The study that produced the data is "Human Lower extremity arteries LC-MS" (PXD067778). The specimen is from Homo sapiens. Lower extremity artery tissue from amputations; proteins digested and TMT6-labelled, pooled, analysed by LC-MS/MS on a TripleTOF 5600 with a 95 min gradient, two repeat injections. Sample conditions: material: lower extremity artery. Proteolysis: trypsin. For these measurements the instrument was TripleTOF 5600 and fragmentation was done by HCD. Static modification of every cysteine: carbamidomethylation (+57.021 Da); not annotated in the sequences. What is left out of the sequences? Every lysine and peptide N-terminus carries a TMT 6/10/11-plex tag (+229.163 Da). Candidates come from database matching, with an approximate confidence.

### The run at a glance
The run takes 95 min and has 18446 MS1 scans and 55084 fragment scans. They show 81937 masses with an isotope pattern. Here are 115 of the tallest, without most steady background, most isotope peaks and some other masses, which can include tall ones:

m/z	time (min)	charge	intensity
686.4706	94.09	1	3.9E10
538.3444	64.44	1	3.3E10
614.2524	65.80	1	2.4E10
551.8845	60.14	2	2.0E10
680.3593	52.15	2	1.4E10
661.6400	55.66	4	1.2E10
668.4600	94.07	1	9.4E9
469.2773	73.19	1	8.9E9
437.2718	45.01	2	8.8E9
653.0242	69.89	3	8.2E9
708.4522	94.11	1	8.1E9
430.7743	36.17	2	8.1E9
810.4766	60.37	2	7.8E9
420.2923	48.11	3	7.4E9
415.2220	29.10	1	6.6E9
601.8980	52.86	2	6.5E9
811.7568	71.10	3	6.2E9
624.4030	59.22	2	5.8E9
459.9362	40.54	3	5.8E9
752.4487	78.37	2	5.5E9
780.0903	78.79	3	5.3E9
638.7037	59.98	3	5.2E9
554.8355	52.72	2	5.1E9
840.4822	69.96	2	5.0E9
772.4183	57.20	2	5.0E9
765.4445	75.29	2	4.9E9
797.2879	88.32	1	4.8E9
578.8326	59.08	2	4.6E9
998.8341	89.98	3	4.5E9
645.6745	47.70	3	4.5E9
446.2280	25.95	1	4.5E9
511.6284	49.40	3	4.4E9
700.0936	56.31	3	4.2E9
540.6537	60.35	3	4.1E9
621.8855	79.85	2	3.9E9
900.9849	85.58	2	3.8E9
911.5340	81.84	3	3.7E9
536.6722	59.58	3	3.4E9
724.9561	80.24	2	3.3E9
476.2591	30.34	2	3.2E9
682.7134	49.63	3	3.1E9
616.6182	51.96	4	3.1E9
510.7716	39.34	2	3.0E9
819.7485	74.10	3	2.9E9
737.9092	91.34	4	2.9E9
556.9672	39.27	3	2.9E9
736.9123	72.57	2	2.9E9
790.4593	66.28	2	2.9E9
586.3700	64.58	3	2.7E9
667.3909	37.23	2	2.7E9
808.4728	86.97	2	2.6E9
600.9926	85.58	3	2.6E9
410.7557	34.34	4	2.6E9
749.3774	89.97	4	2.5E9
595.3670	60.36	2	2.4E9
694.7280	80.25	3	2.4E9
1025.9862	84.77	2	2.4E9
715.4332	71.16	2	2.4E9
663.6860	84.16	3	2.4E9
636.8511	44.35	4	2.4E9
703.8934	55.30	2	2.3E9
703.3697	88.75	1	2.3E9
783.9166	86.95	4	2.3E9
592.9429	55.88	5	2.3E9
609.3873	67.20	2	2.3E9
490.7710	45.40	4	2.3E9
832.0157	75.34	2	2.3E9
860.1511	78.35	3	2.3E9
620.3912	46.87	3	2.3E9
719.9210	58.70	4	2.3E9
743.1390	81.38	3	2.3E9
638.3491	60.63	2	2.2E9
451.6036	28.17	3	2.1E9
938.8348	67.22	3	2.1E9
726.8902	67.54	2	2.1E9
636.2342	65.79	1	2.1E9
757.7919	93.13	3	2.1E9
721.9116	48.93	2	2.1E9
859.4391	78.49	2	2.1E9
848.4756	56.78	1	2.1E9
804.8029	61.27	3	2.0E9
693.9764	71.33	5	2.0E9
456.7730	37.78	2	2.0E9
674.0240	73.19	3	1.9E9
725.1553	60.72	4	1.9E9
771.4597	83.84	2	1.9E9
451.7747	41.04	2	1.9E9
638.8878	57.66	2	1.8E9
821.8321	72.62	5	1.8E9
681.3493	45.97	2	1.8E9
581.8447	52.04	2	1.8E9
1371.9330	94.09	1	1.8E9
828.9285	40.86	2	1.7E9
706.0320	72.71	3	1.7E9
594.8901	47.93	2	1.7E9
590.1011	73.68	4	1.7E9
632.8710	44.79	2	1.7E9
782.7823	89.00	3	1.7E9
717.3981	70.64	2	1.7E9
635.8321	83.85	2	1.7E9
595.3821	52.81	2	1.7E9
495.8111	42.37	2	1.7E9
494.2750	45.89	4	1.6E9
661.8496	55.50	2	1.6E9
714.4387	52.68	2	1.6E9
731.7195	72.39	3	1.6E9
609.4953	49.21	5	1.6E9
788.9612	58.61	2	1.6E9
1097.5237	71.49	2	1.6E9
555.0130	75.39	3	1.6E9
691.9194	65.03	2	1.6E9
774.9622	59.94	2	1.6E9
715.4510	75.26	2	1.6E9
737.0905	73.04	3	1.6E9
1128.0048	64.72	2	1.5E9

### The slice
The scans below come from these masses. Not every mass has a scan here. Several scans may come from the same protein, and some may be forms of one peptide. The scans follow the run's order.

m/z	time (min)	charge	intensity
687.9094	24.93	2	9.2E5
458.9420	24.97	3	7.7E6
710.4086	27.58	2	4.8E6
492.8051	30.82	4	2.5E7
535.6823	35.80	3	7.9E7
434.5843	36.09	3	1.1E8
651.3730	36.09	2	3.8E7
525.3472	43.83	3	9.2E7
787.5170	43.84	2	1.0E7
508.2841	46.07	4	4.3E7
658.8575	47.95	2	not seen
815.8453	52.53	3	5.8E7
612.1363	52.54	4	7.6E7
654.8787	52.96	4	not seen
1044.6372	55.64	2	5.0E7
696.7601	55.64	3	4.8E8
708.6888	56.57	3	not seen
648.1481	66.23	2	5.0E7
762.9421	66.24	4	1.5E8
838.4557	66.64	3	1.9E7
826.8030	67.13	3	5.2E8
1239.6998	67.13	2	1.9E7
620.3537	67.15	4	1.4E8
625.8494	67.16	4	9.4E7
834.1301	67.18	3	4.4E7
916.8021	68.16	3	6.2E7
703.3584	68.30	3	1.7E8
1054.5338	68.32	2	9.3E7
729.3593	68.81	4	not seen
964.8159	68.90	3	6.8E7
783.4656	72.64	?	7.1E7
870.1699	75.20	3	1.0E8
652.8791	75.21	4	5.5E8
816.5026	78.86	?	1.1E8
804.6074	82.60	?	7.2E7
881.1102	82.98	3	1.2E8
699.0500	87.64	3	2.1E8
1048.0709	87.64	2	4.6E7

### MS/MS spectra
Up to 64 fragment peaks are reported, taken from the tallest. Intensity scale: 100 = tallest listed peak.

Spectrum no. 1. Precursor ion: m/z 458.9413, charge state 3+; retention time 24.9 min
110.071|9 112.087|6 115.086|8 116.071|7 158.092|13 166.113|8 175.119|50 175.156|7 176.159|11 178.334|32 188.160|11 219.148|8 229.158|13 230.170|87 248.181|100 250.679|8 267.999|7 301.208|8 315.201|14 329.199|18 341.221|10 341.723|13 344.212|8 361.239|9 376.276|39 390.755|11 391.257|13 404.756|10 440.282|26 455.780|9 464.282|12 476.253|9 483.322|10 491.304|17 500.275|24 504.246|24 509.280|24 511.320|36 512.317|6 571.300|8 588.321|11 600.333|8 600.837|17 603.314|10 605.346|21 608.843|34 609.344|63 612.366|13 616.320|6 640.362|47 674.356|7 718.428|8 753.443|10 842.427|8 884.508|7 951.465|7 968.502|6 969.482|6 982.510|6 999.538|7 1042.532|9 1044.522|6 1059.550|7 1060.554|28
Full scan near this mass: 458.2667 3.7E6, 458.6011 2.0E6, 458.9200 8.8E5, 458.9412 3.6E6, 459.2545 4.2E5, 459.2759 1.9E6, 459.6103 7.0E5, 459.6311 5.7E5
Shortlist:
1. ARAELNDK - 99%
From: Myosin-11 (MYH11, P35749)
Fragment matches: y1 (376.276), y2 (491.304), y3 (605.346), y4 (718.428), b1 (301.208), b2^2 (229.158), b4^2 (329.199), b6 (884.508), b7 (999.538), b7^2 (500.275), y3-NH3 (588.321), b2-NH3 (440.282), b3-NH3 (511.320), b4-NH3 (640.362), b5-NH3 (753.443), b7-NH3 (982.510), imm. R-NH3 (112.087), intact tag (230.170)

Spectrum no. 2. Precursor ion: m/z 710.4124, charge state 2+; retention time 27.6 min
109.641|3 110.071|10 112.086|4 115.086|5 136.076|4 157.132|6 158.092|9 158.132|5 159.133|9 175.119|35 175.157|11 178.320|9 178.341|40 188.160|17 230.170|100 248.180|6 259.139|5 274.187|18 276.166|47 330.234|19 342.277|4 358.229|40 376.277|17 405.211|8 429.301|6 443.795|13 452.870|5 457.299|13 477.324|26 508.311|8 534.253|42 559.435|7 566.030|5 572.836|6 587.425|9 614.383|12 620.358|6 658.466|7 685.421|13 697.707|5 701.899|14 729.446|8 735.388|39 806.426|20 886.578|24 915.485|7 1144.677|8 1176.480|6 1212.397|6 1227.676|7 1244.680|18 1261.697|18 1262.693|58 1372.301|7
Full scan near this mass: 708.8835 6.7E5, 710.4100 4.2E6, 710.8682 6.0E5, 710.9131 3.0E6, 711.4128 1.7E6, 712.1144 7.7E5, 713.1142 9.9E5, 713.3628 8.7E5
Shortlist:
1. KALDEETR - 99%
From: Myosin-11 (MYH11, P35749)
Fragment matches: y1 (175.119), y2 (276.166), y3 (405.211), y4 (534.253), b1 (587.425), b2 (658.466), b4 (886.578), b4^2 (443.795), b5^2 (508.311), b6 (1144.677), b6^2 (572.836), y1-NH3 (158.092), y2-NH3 (259.139), a1 (559.435), p-NH3^2 (701.899), imm. R-NH3 (112.086), intact tag (230.170)

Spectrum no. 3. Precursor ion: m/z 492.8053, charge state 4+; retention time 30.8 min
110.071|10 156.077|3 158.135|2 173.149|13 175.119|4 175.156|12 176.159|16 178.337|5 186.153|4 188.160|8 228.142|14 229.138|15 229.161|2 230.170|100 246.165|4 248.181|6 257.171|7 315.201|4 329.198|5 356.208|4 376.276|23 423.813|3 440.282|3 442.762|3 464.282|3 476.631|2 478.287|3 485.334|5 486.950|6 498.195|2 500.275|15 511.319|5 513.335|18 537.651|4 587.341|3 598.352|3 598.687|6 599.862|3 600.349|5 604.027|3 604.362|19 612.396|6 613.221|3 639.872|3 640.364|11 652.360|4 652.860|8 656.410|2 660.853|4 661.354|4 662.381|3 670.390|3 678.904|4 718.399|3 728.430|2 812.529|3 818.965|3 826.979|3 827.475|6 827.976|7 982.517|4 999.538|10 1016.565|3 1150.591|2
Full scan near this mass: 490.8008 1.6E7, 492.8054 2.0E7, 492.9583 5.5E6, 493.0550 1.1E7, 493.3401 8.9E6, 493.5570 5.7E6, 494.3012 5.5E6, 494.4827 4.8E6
Compared with scan 1, the neutral mass is about 593.39 Da heavier. Shared peaks include scan 1's b2^2, b4^2, b7, b7^2 and y1.
Shortlist:
1. ARAELNDKVHK - 99%
From: Myosin-11 (MYH11, P35749)
Fragment matches: y1 (376.276), y2 (513.335), y2^2 (257.171), y4^2 (485.334), y7^2 (656.410), b2^2 (229.161), b4^2 (329.198), b6^2 (442.762), b7 (999.538), b7^2 (500.275), b8^2 (678.904), b2-NH3 (440.282), b3-NH3 (511.319), b4-NH3 (640.364), b7-NH3 (982.517), b8-NH3^2 (670.390), imm. H (110.071), intact tag (230.170)

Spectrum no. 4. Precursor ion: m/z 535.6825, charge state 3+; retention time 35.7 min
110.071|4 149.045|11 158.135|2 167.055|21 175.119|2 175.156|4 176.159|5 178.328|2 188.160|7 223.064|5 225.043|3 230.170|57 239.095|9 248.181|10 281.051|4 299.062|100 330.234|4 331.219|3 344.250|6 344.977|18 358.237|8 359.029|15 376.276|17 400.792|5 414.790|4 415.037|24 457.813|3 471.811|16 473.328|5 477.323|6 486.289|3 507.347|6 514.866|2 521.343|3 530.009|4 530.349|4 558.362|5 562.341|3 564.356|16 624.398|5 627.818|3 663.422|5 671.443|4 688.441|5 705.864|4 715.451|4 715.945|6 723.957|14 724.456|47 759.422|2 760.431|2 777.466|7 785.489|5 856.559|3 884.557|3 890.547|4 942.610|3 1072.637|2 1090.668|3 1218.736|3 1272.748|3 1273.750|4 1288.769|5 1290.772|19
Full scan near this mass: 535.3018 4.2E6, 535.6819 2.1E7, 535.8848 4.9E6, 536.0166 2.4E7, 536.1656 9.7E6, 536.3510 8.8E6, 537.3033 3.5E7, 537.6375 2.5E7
Shortlist:
1. QKLNVSTK - 99%
From: Myosin-11 (MYH11, P35749)
Fragment matches: y1 (376.276), y2 (477.323), y3 (564.356), y4 (663.422), y5 (777.466), y6 (890.547), y7^2 (624.398), b3^2 (414.790), b4 (942.610), b4^2 (471.811), b5^2 (521.343), y5-NH3 (760.431), a1 (330.234), p-NH3^3 (530.009), intact tag (230.170)

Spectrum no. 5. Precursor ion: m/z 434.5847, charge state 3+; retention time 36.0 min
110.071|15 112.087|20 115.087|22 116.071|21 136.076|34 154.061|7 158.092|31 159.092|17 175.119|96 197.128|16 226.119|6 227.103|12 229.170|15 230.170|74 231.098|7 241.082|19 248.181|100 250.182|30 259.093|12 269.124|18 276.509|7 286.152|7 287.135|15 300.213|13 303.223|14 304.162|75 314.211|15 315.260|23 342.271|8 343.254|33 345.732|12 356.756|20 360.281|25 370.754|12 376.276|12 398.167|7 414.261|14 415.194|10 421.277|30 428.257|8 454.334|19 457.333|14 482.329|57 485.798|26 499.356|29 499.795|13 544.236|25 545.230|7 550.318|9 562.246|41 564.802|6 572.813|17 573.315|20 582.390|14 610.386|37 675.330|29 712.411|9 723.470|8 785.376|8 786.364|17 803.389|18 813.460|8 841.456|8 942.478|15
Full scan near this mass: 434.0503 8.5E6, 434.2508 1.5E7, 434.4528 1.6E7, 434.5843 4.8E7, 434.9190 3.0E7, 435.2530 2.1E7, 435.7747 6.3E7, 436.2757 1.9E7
Shortlist:
1. LRQLEEER - 99%
From: Myosin-11 (MYH11, P35749)
Fragment matches: y1 (175.119), y2 (304.162), y4 (562.246), y5 (675.330), y6 (803.389), b1 (343.254), b2 (499.356), b2^2 (250.182), b3^2 (314.211), b4^2 (370.754), b6^2 (499.795), y1-NH3 (158.092), y2-H2O (286.152), y2-NH3 (287.135), y3-H2O (415.194), y4-H2O (544.236), y6-H2O (785.376), y6-NH3 (786.364), b2-NH3 (482.329), b3-NH3 (610.386), b4-NH3 (723.470), a1 (315.260), int. EE-CO (231.098), int. EE-H2O (241.082), int. EE (259.093), imm. R-NH3 (112.087), intact tag (230.170)

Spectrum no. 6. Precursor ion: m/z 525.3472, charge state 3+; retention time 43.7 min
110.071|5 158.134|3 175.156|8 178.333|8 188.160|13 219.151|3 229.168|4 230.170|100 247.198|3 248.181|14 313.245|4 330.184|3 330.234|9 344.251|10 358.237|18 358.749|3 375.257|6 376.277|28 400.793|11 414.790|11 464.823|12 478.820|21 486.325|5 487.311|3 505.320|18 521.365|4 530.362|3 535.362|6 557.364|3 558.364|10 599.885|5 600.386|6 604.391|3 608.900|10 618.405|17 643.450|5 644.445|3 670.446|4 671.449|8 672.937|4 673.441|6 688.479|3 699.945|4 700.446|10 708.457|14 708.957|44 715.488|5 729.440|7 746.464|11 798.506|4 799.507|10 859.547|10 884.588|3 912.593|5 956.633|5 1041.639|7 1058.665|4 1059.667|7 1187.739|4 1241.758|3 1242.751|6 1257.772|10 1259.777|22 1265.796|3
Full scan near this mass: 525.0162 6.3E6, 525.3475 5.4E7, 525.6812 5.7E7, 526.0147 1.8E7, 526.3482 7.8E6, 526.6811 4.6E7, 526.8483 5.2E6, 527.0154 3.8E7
Shortlist:
1. QKLQLEK - 99%
From: Myosin-11 (MYH11, P35749) (or a close relative)
Fragment matches: y1 (376.277), y2 (505.320), y3 (618.405), y4 (746.464), y5 (859.547), b2 (715.488), b3^2 (414.790), b4 (956.633), b4^2 (478.820), b5^2 (535.362), b6^2 (599.885), y2-H2O (487.311), y4-NH3 (729.440), a1 (330.234), intact tag (230.170), b6^2 M+1 (600.386)

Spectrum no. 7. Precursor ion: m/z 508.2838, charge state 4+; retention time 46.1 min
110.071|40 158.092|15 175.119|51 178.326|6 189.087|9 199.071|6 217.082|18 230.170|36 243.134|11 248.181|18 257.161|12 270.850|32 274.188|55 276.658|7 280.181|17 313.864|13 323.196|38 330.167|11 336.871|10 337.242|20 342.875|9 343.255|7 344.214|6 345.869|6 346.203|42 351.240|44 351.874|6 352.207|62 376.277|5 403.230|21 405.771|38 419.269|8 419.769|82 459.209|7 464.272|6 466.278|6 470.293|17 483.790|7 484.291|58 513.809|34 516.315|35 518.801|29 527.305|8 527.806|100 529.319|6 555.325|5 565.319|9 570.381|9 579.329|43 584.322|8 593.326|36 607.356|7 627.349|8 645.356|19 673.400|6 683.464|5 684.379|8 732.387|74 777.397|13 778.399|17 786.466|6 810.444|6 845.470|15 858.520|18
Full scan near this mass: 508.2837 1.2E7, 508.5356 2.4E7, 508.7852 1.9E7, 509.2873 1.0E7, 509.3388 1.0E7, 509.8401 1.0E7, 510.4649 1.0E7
Shortlist:
1. NKHESMISELEVR - 99%
From: Myosin-11 (MYH11, P35749)
Fragment matches: y1 (175.119), y2 (274.188), y3 (403.230), y4 (516.315), y5 (645.356), y6 (732.387), y7 (845.470), b1 (344.214), b2^2 (351.240), b3^2 (419.769), b3^3 (280.181), b4^2 (484.291), b4^3 (323.196), b5^2 (527.806), b5^3 (352.207), b6^2 (593.326), y1-NH3 (158.092), y2-NH3 (257.161), y5-H2O (627.349), b2-H2O (683.464), b5-H2O^2 (518.801), b6-H2O^2 (584.322), b8-H2O^2 (684.379), int. ES-CO (189.087), int. ES-H2O (199.071), int. ES (217.082), int. EL (243.134), int. ISE (330.167), int. SELE (459.209), imm. H (110.071), intact tag (230.170)

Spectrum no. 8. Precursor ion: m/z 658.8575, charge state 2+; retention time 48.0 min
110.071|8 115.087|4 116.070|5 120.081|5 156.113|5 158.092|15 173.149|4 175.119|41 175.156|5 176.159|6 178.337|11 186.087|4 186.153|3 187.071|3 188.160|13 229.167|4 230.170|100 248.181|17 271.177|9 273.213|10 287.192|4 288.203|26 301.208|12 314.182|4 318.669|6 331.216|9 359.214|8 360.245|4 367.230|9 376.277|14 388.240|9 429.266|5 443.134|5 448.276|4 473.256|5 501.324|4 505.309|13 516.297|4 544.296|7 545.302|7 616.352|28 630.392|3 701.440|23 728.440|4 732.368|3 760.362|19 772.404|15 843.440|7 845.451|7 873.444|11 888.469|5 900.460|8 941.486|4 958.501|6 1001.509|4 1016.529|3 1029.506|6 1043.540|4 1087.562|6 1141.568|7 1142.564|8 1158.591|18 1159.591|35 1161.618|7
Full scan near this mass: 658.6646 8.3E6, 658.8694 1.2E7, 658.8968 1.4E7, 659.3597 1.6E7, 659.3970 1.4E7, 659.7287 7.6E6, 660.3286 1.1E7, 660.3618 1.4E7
Shortlist:
1. ENADLAGELR - 99%
From: Myosin-11 (MYH11, P35749)
Fragment matches: y1 (175.119), y2 (288.203), y5 (545.302), y9 (958.501), b1 (359.214), b2 (473.256), b3 (544.296), b5 (772.404), b6 (843.440), b7 (900.460), b8 (1029.506), y1-NH3 (158.092), y2-NH3 (271.177), a1 (331.216), a3 (516.297), a8 (1001.509), intact tag (230.170)
Another precursor seems to contribute: AQCGGGLLGVR, 2+, precursor 658.87. Ions: b2 (429.266), y8 (728.440), b6 (760.362), b7 (873.444), y9 (888.469), y10 (1016.529)

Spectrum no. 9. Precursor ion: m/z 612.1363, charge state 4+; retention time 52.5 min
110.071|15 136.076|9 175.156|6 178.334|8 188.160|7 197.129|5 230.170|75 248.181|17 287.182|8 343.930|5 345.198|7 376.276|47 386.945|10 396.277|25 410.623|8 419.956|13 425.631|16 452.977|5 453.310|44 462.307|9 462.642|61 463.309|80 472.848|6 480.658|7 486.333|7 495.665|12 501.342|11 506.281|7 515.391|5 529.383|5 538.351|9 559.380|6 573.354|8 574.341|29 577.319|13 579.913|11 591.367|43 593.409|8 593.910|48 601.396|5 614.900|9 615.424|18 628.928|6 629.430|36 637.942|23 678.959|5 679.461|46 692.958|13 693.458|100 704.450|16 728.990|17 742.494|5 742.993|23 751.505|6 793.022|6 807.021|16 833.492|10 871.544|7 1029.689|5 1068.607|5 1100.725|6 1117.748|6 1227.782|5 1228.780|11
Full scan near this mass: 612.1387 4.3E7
Shortlist:
1. KKLEAQVQELQSK - 99%
From: Myosin-11 (MYH11, P35749)
Fragment matches: y1 (376.276), y2 (463.309), y3 (591.367), y4 (704.450), y5 (833.492), b2^2 (472.848), b4^2 (593.910), b4^3 (396.277), b5^2 (629.430), b5^3 (419.956), b6^2 (693.458), b6^3 (462.642), b7^2 (742.993), b7^3 (495.665), b8^2 (807.021), b8^3 (538.351), b9^2 (871.544), y3-H2O (573.354), y3-NH3 (574.341), y3-H2O^2 (287.182), intact tag (230.170)

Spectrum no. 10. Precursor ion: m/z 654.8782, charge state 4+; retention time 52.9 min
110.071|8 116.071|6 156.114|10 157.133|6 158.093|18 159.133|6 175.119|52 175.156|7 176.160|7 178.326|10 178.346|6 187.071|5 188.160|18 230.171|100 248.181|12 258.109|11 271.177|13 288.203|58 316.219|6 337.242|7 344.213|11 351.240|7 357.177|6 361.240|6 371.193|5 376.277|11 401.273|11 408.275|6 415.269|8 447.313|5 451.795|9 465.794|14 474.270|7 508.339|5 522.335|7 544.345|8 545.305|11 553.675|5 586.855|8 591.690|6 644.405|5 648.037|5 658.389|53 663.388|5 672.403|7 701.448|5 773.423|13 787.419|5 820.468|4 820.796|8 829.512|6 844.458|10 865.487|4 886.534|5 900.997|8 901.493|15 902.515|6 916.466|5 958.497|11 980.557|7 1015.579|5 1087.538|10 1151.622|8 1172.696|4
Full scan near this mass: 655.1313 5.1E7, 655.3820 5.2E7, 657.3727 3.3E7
Against scan 8, this peptide measures about 1299.78 Da heavier. The peaks in common include that scan's y1, y2, y5 and y9.
Shortlist:
1. NKQTLEKENADLAGELR - 99%
From: Myosin-11 (MYH11, P35749)
Fragment matches: y1 (175.119), y2 (288.203), y4 (474.270), y5 (545.305), y6 (658.389), y7 (773.423), y8 (844.458), y9 (958.497), y10 (1087.538), y12^2 (787.419), b1 (344.213), b2^2 (351.240), b3^2 (415.269), b4^2 (465.794), b5^2 (522.335), b6 (1172.696), b6^2 (586.855), b8^3 (553.675), b9^3 (591.690), y1-NH3 (158.093), y2-NH3 (271.177), a1 (316.219), int. AD (187.071), int. AGE (258.109), int. DLAG (357.177), int. ADLA (371.193), intact tag (230.171)

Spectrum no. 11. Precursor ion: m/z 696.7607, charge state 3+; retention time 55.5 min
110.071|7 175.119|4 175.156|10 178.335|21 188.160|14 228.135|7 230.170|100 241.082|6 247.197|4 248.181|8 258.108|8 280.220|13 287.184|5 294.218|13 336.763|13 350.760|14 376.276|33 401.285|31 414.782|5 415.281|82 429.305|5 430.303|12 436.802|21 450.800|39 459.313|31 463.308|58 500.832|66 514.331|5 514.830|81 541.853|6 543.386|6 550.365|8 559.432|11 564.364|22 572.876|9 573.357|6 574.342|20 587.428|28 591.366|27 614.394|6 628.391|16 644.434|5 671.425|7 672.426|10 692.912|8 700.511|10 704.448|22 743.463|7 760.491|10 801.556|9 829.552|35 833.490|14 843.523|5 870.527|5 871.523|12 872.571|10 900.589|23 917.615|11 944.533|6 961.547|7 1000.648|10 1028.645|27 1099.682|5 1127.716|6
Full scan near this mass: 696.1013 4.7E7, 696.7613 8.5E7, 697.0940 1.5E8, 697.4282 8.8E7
Against scan 9, this peptide measures about 357.26 Da lighter. Recurring here: scan 9's y1, y2, y3, y4 and y5. Moved by the same mass, divided by the ion's charge: that scan's b2^2 to 294.218 (b1^2 here), b4^2 to 415.281 (b3^2 here), b5^2 to 450.800 (b4^2 here), b6^2 to 514.830 (b5^2 here), b7^2 to 564.364 (b6^2 here).
Shortlist:
1. KLEAQVQELQSK - 99%
From: Myosin-11 (MYH11, P35749)
Fragment matches: y1 (376.276), y2 (463.308), y3 (591.366), y4 (704.448), y5 (833.490), y6 (961.547), b1 (587.428), b1^2 (294.218), b2 (700.511), b2^2 (350.760), b3 (829.552), b3^2 (415.281), b4 (900.589), b4^2 (450.800), b5 (1028.645), b5^2 (514.830), b6 (1127.716), b6^2 (564.364), b7^2 (628.391), b8^2 (692.912), y3-H2O (573.357), y3-NH3 (574.342), y3-H2O^2 (287.184), y6-NH3 (944.533), a1 (559.432), a3 (801.556), a5 (1000.648), int. QV (228.135), int. QE (258.108), intact tag (230.170)

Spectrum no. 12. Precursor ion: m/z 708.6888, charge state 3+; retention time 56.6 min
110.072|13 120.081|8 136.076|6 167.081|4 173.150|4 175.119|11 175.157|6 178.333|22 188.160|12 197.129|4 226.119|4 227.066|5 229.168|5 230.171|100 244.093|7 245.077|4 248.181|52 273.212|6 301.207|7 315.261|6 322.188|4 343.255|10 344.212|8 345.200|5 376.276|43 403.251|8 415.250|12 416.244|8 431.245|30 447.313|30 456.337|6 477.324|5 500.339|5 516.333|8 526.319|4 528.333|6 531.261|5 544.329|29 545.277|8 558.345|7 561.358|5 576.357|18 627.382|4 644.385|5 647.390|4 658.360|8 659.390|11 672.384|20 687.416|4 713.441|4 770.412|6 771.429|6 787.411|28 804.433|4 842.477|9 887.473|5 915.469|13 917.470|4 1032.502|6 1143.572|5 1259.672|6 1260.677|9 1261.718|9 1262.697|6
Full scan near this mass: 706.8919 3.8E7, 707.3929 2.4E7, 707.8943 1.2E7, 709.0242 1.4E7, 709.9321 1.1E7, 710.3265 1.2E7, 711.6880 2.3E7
Shortlist:
1. NSLQDQLDEEM[Oxidation]EAK - 99%
From: Myosin-11 (MYH11, P35749)
Fragment matches: y1 (376.276), y2 (447.313), y3 (576.357), b1 (344.212), b2 (431.245), b3 (544.329), b4 (672.384), b5 (787.411), b6 (915.469), b8 (1143.572), y3-H2O (558.345), y4-CH4SO (659.390), y6-CH4SO (917.470), y7-CH4SO (1032.502), b3-H2O (526.319), a2 (403.251), a3 (516.333), a6 (887.473), intact tag (230.171)

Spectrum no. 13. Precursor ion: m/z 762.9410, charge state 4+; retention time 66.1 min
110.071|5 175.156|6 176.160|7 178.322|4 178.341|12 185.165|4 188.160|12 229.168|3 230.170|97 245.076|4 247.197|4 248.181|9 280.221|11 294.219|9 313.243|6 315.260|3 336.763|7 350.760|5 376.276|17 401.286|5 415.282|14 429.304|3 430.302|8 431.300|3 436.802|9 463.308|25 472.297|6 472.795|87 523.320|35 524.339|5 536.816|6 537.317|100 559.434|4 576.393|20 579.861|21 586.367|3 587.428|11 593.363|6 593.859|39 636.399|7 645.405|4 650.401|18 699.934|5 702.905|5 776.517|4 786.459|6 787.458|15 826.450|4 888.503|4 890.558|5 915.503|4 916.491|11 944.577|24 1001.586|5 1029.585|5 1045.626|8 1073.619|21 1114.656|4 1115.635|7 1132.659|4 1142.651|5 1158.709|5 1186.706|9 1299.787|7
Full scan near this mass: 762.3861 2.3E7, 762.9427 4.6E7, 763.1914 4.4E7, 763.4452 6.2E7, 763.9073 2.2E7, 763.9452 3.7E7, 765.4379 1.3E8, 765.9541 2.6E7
Shortlist:
1. KLEDEILVMDDQNNKLSK - 99%
From: Myosin-11 (MYH11, P35749)
Fragment matches: y1 (376.276), y2 (463.308), y3 (576.393), y7^2 (645.405), b1 (587.428), b1^2 (294.219), b2^2 (350.760), b3^2 (415.282), b4 (944.577), b4^2 (472.795), b5 (1073.619), b5^2 (537.317), b6 (1186.706), b6^2 (593.859), b7 (1299.787), b7^2 (650.401), b8^2 (699.934), y7-H2O^2 (636.399), a1 (559.434), a5 (1045.626), a6 (1158.709), int. ED (245.076), intact tag (230.170)

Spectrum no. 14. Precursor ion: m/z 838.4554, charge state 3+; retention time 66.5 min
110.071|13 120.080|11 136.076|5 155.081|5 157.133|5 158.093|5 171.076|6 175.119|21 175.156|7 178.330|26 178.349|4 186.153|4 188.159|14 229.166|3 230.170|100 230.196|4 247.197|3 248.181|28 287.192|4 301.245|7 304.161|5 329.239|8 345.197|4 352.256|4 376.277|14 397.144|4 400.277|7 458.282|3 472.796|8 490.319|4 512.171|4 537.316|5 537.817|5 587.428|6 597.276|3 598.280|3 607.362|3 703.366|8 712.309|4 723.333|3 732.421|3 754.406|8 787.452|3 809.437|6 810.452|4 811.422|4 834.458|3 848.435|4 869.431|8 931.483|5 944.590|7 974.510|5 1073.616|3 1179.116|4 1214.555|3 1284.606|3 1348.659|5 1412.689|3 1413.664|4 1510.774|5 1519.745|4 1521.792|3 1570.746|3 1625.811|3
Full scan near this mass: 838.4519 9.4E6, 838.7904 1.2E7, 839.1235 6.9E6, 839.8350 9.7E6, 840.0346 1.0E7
Shortlist:
1. KLEDEILVMDDQNNK with a sodium ion in place of a proton (+21.982 Da) (unlocalised) - 40%
From: Myosin-11 (MYH11, P35749), if the peptide is right
Fragment matches: y1 (376.277), y2 (490.319), y4 (732.421), y5 (869.431), y8 (1214.555), b1 (587.428), b4 (944.590), b4^2 (472.796), b5 (1073.616), b5^2 (537.316), intact tag (230.170), b5^2 M+1 (537.817)

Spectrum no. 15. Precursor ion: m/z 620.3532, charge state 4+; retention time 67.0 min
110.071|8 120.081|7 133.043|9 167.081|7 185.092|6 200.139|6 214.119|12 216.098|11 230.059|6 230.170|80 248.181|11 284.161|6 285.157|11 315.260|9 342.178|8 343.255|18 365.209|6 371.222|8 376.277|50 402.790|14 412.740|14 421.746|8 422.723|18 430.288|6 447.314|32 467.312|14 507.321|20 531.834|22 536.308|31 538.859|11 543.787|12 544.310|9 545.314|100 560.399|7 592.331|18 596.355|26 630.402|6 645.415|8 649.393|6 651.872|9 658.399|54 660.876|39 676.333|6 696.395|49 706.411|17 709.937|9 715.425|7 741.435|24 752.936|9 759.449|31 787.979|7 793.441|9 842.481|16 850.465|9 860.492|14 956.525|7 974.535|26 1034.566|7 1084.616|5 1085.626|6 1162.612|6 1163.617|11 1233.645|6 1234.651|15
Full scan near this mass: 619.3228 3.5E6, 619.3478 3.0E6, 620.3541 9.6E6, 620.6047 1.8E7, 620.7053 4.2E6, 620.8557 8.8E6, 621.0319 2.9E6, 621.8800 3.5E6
Shortlist:
1. ISDLTTNLAEEEEKAK - 99%
From: Myosin-11 (MYH11, P35749)
Fragment matches: y1 (376.277), y2 (447.314), y3^2 (402.790), y4^2 (467.312), y5^2 (531.834), y6^2 (596.355), y7^2 (660.876), y8^2 (696.395), y9^2 (752.936), b1 (343.255), b2 (430.288), b3 (545.314), b4 (658.399), b5 (759.449), b6 (860.492), b7 (974.535), y7-H2O^2 (651.872), b5-H2O (741.435), b6-H2O (842.481), b7-H2O (956.525), a1 (315.260), a4 (630.402), int. TN (216.098), intact tag (230.170)

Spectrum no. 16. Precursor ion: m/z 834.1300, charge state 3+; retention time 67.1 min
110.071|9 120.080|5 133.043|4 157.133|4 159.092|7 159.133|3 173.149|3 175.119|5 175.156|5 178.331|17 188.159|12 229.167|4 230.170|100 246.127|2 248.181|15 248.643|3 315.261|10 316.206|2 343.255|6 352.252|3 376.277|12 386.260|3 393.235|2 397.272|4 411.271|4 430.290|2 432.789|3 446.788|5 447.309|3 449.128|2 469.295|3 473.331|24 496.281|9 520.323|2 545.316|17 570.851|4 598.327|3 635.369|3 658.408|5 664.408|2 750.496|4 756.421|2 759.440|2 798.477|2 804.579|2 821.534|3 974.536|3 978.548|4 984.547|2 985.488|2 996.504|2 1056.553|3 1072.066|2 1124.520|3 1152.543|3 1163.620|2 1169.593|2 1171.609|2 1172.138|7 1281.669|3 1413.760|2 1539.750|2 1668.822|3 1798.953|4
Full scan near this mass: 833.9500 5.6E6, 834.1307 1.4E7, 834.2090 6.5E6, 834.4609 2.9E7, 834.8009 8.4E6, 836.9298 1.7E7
Against scan 15, this peptide measures about 21.98 Da heavier. The peaks in common include that scan's b1, b2, b3, b4, b5, b7, y1 and y2.
Shortlist:
1. ISDLTTNLAEEEEKAK, carrying a sodium ion in place of a proton (+21.982 Da) at an undetermined site - 90%
From: Myosin-11 (MYH11, P35749)
Fragment matches: y1 (376.277), y2 (447.309), y3 (804.579), y8 (1413.760), y13^2 (978.548), b1 (343.255), b2 (430.290), b3 (545.316), b4 (658.408), b5 (759.440), b7 (974.536), y4-H2O^2 (469.295), y6-H2O^2 (598.327), a1 (315.261), intact tag (230.170)

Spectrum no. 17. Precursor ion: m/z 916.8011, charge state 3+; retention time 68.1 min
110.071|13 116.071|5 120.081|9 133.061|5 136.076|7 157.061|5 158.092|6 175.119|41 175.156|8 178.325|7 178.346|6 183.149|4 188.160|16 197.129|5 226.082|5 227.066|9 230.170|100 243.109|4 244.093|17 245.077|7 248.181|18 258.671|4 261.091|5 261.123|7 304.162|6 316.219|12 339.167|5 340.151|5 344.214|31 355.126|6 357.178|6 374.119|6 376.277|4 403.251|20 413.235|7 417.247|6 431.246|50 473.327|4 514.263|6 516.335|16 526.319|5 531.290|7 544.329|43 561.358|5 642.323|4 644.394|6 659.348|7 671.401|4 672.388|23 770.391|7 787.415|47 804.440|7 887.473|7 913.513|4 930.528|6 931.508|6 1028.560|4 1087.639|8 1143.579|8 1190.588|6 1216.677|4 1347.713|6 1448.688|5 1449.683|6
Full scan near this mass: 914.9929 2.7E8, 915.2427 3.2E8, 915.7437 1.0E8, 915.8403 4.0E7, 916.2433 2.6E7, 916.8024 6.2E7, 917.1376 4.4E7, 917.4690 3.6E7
Compared with scan 12, the neutral mass is about 624.34 Da heavier. The peaks in common include that scan's b1, b2, b3, b4, b5 and b8.
Shortlist:
1. NSLQDQLDEEMEAKQNLER - 99%
From: Myosin-11 (MYH11, P35749)
Fragment matches: y1 (175.119), y2 (304.162), y3 (417.247), y4 (531.290), y5 (659.348), y7 (1087.639), y8 (1216.677), y9 (1347.713), b1 (344.214), b2 (431.246), b3 (544.329), b4 (672.388), b5 (787.415), b7 (1028.560), b8 (1143.579), y1-NH3 (158.092), y4-NH3 (514.263), y5-NH3 (642.323), b2-H2O (413.235), b3-H2O (526.319), b5-NH3 (770.391), a1 (316.219), a2 (403.251), a3 (516.335), a4 (644.394), int. DE-H2O (227.066), int. QN (243.109), int. QD (244.093), int. DE (245.077), int. EM (261.091), int. LQD (357.178), int. DEE (374.119), int. AKQN (671.401), intact tag (230.170)

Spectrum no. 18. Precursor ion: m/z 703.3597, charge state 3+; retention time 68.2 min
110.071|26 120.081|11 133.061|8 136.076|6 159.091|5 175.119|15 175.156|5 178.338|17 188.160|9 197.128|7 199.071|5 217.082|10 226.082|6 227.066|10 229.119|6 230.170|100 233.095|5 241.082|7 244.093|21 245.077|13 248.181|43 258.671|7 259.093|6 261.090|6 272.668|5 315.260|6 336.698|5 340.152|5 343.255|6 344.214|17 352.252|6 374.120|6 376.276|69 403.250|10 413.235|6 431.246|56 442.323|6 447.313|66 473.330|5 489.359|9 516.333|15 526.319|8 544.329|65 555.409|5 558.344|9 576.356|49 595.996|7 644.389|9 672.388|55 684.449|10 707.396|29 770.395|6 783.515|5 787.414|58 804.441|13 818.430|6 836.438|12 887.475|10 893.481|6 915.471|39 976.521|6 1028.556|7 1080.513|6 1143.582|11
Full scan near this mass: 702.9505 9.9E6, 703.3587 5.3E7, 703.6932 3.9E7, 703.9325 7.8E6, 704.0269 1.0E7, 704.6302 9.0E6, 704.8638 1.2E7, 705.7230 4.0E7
Against scan 12, this peptide measures about 15.99 Da lighter. The peaks in common include scan 12's b3, b4, b5, b6, b8, y1, y2 and y3.
Shortlist:
1. NSLQDQLDEEMEAK - 99%
From: Myosin-11 (MYH11, P35749)
Fragment matches: y1 (376.276), y2 (447.313), y3 (576.356), y4 (707.396), y5 (836.438), y7 (1080.513), b1 (344.214), b2 (431.246), b3 (544.329), b4 (672.388), b5 (787.414), b6 (915.471), b7 (1028.556), b8 (1143.582), y3-H2O (558.344), y5-H2O (818.430), b2-H2O (413.235), b3-H2O (526.319), b5-NH3 (770.395), a2 (403.250), a3 (516.333), a4 (644.389), a6 (887.475), int. DE-CO (217.082), int. DE-H2O (227.066), int. LD (229.119), int. EM-CO (233.095), int. EE-H2O (241.082), int. QD (244.093), int. DE (245.077), int. EE (259.093), int. EM (261.090), int. DEE (374.120), intact tag (230.170)

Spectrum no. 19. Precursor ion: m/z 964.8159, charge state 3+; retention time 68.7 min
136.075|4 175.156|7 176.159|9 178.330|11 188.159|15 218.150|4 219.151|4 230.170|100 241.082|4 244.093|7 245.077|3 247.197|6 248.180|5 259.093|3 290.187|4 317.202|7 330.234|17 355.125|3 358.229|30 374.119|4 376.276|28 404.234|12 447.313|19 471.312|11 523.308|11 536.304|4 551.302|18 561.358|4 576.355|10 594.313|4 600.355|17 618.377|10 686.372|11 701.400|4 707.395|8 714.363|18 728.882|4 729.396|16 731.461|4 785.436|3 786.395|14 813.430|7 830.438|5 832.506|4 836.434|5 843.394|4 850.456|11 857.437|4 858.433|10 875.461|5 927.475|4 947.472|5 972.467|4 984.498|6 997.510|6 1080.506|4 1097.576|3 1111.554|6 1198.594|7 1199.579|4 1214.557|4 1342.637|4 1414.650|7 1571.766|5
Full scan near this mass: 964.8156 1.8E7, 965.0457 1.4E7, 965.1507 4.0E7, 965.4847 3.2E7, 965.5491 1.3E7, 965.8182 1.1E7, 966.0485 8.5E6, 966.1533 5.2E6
Against scan 18, the neutral mass is about 784.37 Da heavier. Shared peaks include that scan's y1, y2, y3, y4, y5 and y7.
Shortlist:
1. QLEEERNSLQDQLDEEMEAK - 99%
From: Myosin-11 (MYH11, P35749)
Fragment matches: y1 (376.276), y2 (447.313), y3 (576.355), y4 (707.395), y5 (836.434), y7 (1080.506), b1 (358.229), b2 (471.312), b3 (600.355), b4 (729.396), b5 (858.433), b10^2 (728.882), b11^2 (786.395), y6-H2O (947.472), b6-NH3 (997.510), b7-NH3 (1111.554), b8-NH3 (1198.594), b18-H2O^2 (1214.557), a1 (330.234), a4 (701.400), a5 (830.438), int. DEE (374.119), intact tag (230.170)

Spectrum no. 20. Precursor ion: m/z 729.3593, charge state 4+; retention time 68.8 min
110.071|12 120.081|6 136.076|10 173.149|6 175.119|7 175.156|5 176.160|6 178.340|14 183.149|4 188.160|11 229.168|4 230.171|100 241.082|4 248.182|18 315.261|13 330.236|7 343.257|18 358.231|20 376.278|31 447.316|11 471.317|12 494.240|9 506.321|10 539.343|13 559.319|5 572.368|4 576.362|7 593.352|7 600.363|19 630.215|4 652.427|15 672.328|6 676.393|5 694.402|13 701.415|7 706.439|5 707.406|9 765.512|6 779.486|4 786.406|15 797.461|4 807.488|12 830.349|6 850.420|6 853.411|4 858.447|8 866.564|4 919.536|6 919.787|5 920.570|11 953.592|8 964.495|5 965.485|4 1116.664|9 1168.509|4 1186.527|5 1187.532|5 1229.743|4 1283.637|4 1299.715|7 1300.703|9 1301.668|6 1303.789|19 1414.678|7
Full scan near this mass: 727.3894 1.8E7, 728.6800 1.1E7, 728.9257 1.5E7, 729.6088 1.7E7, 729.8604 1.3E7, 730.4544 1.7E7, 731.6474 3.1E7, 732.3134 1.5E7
Relative to scan 19, this peptide measures about 21.98 Da heavier. Shared peaks include that scan's b2, b3, b5, b11^2, y1, y2, y3 and y4.
Shortlist:
1. QLEEERNSLQDQLDEEMEAK plus a sodium ion in place of a proton (+21.982 Da), site not determined - 90%
From: Myosin-11 (MYH11, P35749)
Fragment matches: y1 (376.278), y2 (447.316), y3 (576.362), y4 (707.406), y6^2 (494.240), y9^2 (672.328), b1 (358.231), b2 (471.317), b3 (600.363), b5 (858.447), b11^2 (786.406), b12^2 (850.420), b14^2 (964.495), a1 (330.236), a3 (572.368), intact tag (230.171)

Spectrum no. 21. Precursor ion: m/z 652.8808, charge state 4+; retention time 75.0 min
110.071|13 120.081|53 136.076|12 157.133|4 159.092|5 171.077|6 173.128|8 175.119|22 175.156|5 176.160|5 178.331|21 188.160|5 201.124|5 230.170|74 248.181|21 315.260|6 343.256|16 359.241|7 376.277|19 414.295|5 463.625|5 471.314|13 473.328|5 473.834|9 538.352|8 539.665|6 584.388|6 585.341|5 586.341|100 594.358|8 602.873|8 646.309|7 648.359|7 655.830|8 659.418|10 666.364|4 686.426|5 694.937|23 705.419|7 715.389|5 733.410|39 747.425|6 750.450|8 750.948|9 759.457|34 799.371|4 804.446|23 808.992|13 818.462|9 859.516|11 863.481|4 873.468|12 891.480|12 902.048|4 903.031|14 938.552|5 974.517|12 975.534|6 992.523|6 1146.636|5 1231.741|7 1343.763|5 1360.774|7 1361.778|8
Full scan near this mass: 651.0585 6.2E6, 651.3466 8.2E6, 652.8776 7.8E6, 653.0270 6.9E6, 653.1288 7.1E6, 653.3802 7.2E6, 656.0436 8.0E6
Shortlist:
1. LQDFASTVEALEEGKKR - 99%
From: Myosin-11 (MYH11, P35749)
Fragment matches: y1 (175.119), y4^2 (473.834), y5^2 (538.352), y5^3 (359.241), y6^2 (602.873), y7^2 (659.418), y8^2 (694.937), y8^3 (463.625), y9^2 (759.457), y10^2 (808.992), y10^3 (539.665), y11^2 (859.516), y12^2 (903.031), y13^2 (938.552), b1 (343.256), b2 (471.314), b3 (586.341), b4 (733.410), b5 (804.446), b6 (891.480), b7 (992.523), y6-NH3^2 (594.358), y8-NH3^2 (686.426), y9-H2O^2 (750.450), y9-NH3^2 (750.948), b6-H2O (873.468), b7-H2O (974.517), a1 (315.260), a4 (705.419), a6 (863.481), int. TV-CO (173.128), int. TV (201.124), imm. F (120.081), intact tag (230.170)

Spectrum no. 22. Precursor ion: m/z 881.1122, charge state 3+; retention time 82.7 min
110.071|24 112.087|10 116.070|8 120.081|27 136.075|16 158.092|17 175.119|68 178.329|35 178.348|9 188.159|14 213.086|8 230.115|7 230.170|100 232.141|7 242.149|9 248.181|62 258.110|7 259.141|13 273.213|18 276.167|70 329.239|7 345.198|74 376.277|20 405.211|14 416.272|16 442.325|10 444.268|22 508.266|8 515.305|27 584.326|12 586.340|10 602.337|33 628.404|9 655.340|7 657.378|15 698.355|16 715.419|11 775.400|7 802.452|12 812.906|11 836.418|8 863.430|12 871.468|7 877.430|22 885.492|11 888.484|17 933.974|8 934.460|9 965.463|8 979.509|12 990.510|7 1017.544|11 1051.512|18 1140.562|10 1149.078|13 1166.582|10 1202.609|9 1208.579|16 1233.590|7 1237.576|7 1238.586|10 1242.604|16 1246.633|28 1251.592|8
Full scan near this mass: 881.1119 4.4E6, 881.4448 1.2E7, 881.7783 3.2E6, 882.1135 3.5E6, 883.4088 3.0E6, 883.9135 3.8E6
Shortlist:
1. DVASLSSQLQDTQELLQEETR and a sodium ion in place of a proton (+21.982 Da), position not fixed by the fragments - 90%
From: Myosin-11 (MYH11, P35749)
Fragment matches: y1 (175.119), y2 (276.167), y3 (405.211), y6 (775.400), y7 (888.484), y10 (1246.633), y13^2 (812.906), y20^2 (1149.078), b1 (345.198), b2 (444.268), b3 (515.305), b4 (602.337), b5 (715.419), b6 (802.452), b8 (1017.544), y1-NH3 (158.092), y2-NH3 (259.141), y20-NH3^2 (1140.562), b4-H2O (584.326), b7-H2O (871.468), a2 (416.272), int. TQ (230.115), int. QL (242.149), int. QE (258.110), imm. R-NH3 (112.087), intact tag (230.170)

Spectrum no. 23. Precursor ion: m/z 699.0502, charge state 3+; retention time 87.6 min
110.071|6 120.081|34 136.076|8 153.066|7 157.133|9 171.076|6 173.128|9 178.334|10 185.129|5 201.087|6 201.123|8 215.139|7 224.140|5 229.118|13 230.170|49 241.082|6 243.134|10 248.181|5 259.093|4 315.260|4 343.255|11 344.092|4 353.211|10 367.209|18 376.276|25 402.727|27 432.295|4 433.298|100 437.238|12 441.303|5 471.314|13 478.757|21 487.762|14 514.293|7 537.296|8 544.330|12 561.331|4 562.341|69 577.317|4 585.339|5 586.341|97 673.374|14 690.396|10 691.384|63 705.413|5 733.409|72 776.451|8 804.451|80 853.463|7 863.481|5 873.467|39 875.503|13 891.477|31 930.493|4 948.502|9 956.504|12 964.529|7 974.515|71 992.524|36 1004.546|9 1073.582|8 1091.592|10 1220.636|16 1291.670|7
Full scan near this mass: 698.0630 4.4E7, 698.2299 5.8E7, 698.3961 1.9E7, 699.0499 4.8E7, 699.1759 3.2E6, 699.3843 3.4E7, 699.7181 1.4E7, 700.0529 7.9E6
Relative to scan 21, the neutral mass is about 513.37 Da lighter. Shared peaks include scan 21's b1, b2, b3, b4, b5, b6 and b7.
Shortlist:
1. LQDFASTVEALEEGK - 99%
From: Myosin-11 (MYH11, P35749)
Fragment matches: y1 (376.276), y2 (433.298), y3 (562.341), y4 (691.384), y6 (875.503), y7 (1004.546), b1 (343.255), b2 (471.314), b3 (586.341), b4 (733.409), b5 (804.451), b6 (891.477), b7 (992.524), b8 (1091.592), b9 (1220.636), b10 (1291.670), y3-H2O (544.330), y4-H2O (673.374), b6-H2O (873.467), b7-H2O (974.515), b8-H2O (1073.582), a1 (315.260), a4 (705.413), a5 (776.451), a6 (863.481), a7 (964.529), int. AL-CO (157.133), int. TV-CO (173.128), int. AL (185.129), int. EA (201.087), int. TV (201.123), int. LE-CO (215.139), int. VE (229.118), int. EE-H2O (241.082), int. LE (243.134), int. EE (259.093), imm. F (120.081), intact tag (230.170)

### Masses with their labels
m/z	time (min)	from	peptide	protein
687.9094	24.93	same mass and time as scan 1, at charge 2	ARAELNDK	MYH11
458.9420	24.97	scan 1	ARAELNDK	MYH11
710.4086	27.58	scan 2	KALDEETR	MYH11
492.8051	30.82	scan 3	ARAELNDKVHK	MYH11
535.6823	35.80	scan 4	QKLNVSTK	MYH11
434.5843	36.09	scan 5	LRQLEEER	MYH11
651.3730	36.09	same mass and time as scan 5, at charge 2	LRQLEEER	MYH11
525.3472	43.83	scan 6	QKLQLEK	MYH11 (or a close relative)
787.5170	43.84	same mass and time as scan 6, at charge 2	QKLQLEK	MYH11 (or a close relative)
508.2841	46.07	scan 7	NKHESMISELEVR	MYH11
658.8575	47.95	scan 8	ENADLAGELR	MYH11
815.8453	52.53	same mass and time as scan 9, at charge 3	KKLEAQVQELQSK	MYH11
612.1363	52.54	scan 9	KKLEAQVQELQSK	MYH11
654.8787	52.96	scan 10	NKQTLEKENADLAGELR	MYH11
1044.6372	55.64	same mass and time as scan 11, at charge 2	KLEAQVQELQSK	MYH11
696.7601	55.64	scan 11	KLEAQVQELQSK	MYH11
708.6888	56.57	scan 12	NSLQDQLDEEM[Oxidation]EAK	MYH11
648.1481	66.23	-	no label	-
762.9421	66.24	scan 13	KLEDEILVMDDQNNKLSK	MYH11
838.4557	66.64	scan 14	KLEDEILVMDDQNNK and a sodium ion in place of a proton (+21.982 Da), position not fixed by the fragments (only a guess)	MYH11, if the peptide is right
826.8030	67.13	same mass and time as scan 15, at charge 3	ISDLTTNLAEEEEKAK	MYH11
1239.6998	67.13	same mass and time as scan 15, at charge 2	ISDLTTNLAEEEEKAK	MYH11
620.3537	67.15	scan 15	ISDLTTNLAEEEEKAK	MYH11
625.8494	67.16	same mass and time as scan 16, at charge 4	ISDLTTNLAEEEEKAK with a sodium ion in place of a proton (+21.982 Da) (unlocalised)	MYH11
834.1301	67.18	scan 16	ISDLTTNLAEEEEKAK, carrying a sodium ion in place of a proton (+21.982 Da) at an undetermined site	MYH11
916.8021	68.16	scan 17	NSLQDQLDEEMEAKQNLER	MYH11
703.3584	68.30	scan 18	NSLQDQLDEEMEAK	MYH11
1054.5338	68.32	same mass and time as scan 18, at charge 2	NSLQDQLDEEMEAK	MYH11
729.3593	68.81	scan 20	QLEEERNSLQDQLDEEMEAK + a sodium ion in place of a proton (+21.982 Da) (site open)	MYH11
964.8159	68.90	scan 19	QLEEERNSLQDQLDEEMEAK	MYH11
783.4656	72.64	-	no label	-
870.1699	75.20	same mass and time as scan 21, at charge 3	LQDFASTVEALEEGKKR	MYH11
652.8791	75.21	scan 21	LQDFASTVEALEEGKKR	MYH11
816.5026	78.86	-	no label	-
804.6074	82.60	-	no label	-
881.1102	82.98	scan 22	DVASLSSQLQDTQELLQEETR with a sodium ion in place of a proton (+21.982 Da); the site is not settled	MYH11
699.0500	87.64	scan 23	LQDFASTVEALEEGK	MYH11
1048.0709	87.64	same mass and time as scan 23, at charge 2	LQDFASTVEALEEGK	MYH11

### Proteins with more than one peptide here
- Scans 1, 2, 3, 4, 5, 6, 7, 8, 9, 10, 11, 12, 13, 15, 16, 17, 18, 19, 20, 21, 22 and 23: 19 peptides of Myosin-11 (MYH11, P35749). These scans cover residues 967-973, 982-999, 1008-1023, 1030-1042, 1181-1188, 1225-1241, 1255-1267, 1274-1284, 1309-1364 and 1380-1396 of its 1972 residues. 1 of the peptides could also come from a close relative. Scan 14 may belong here too.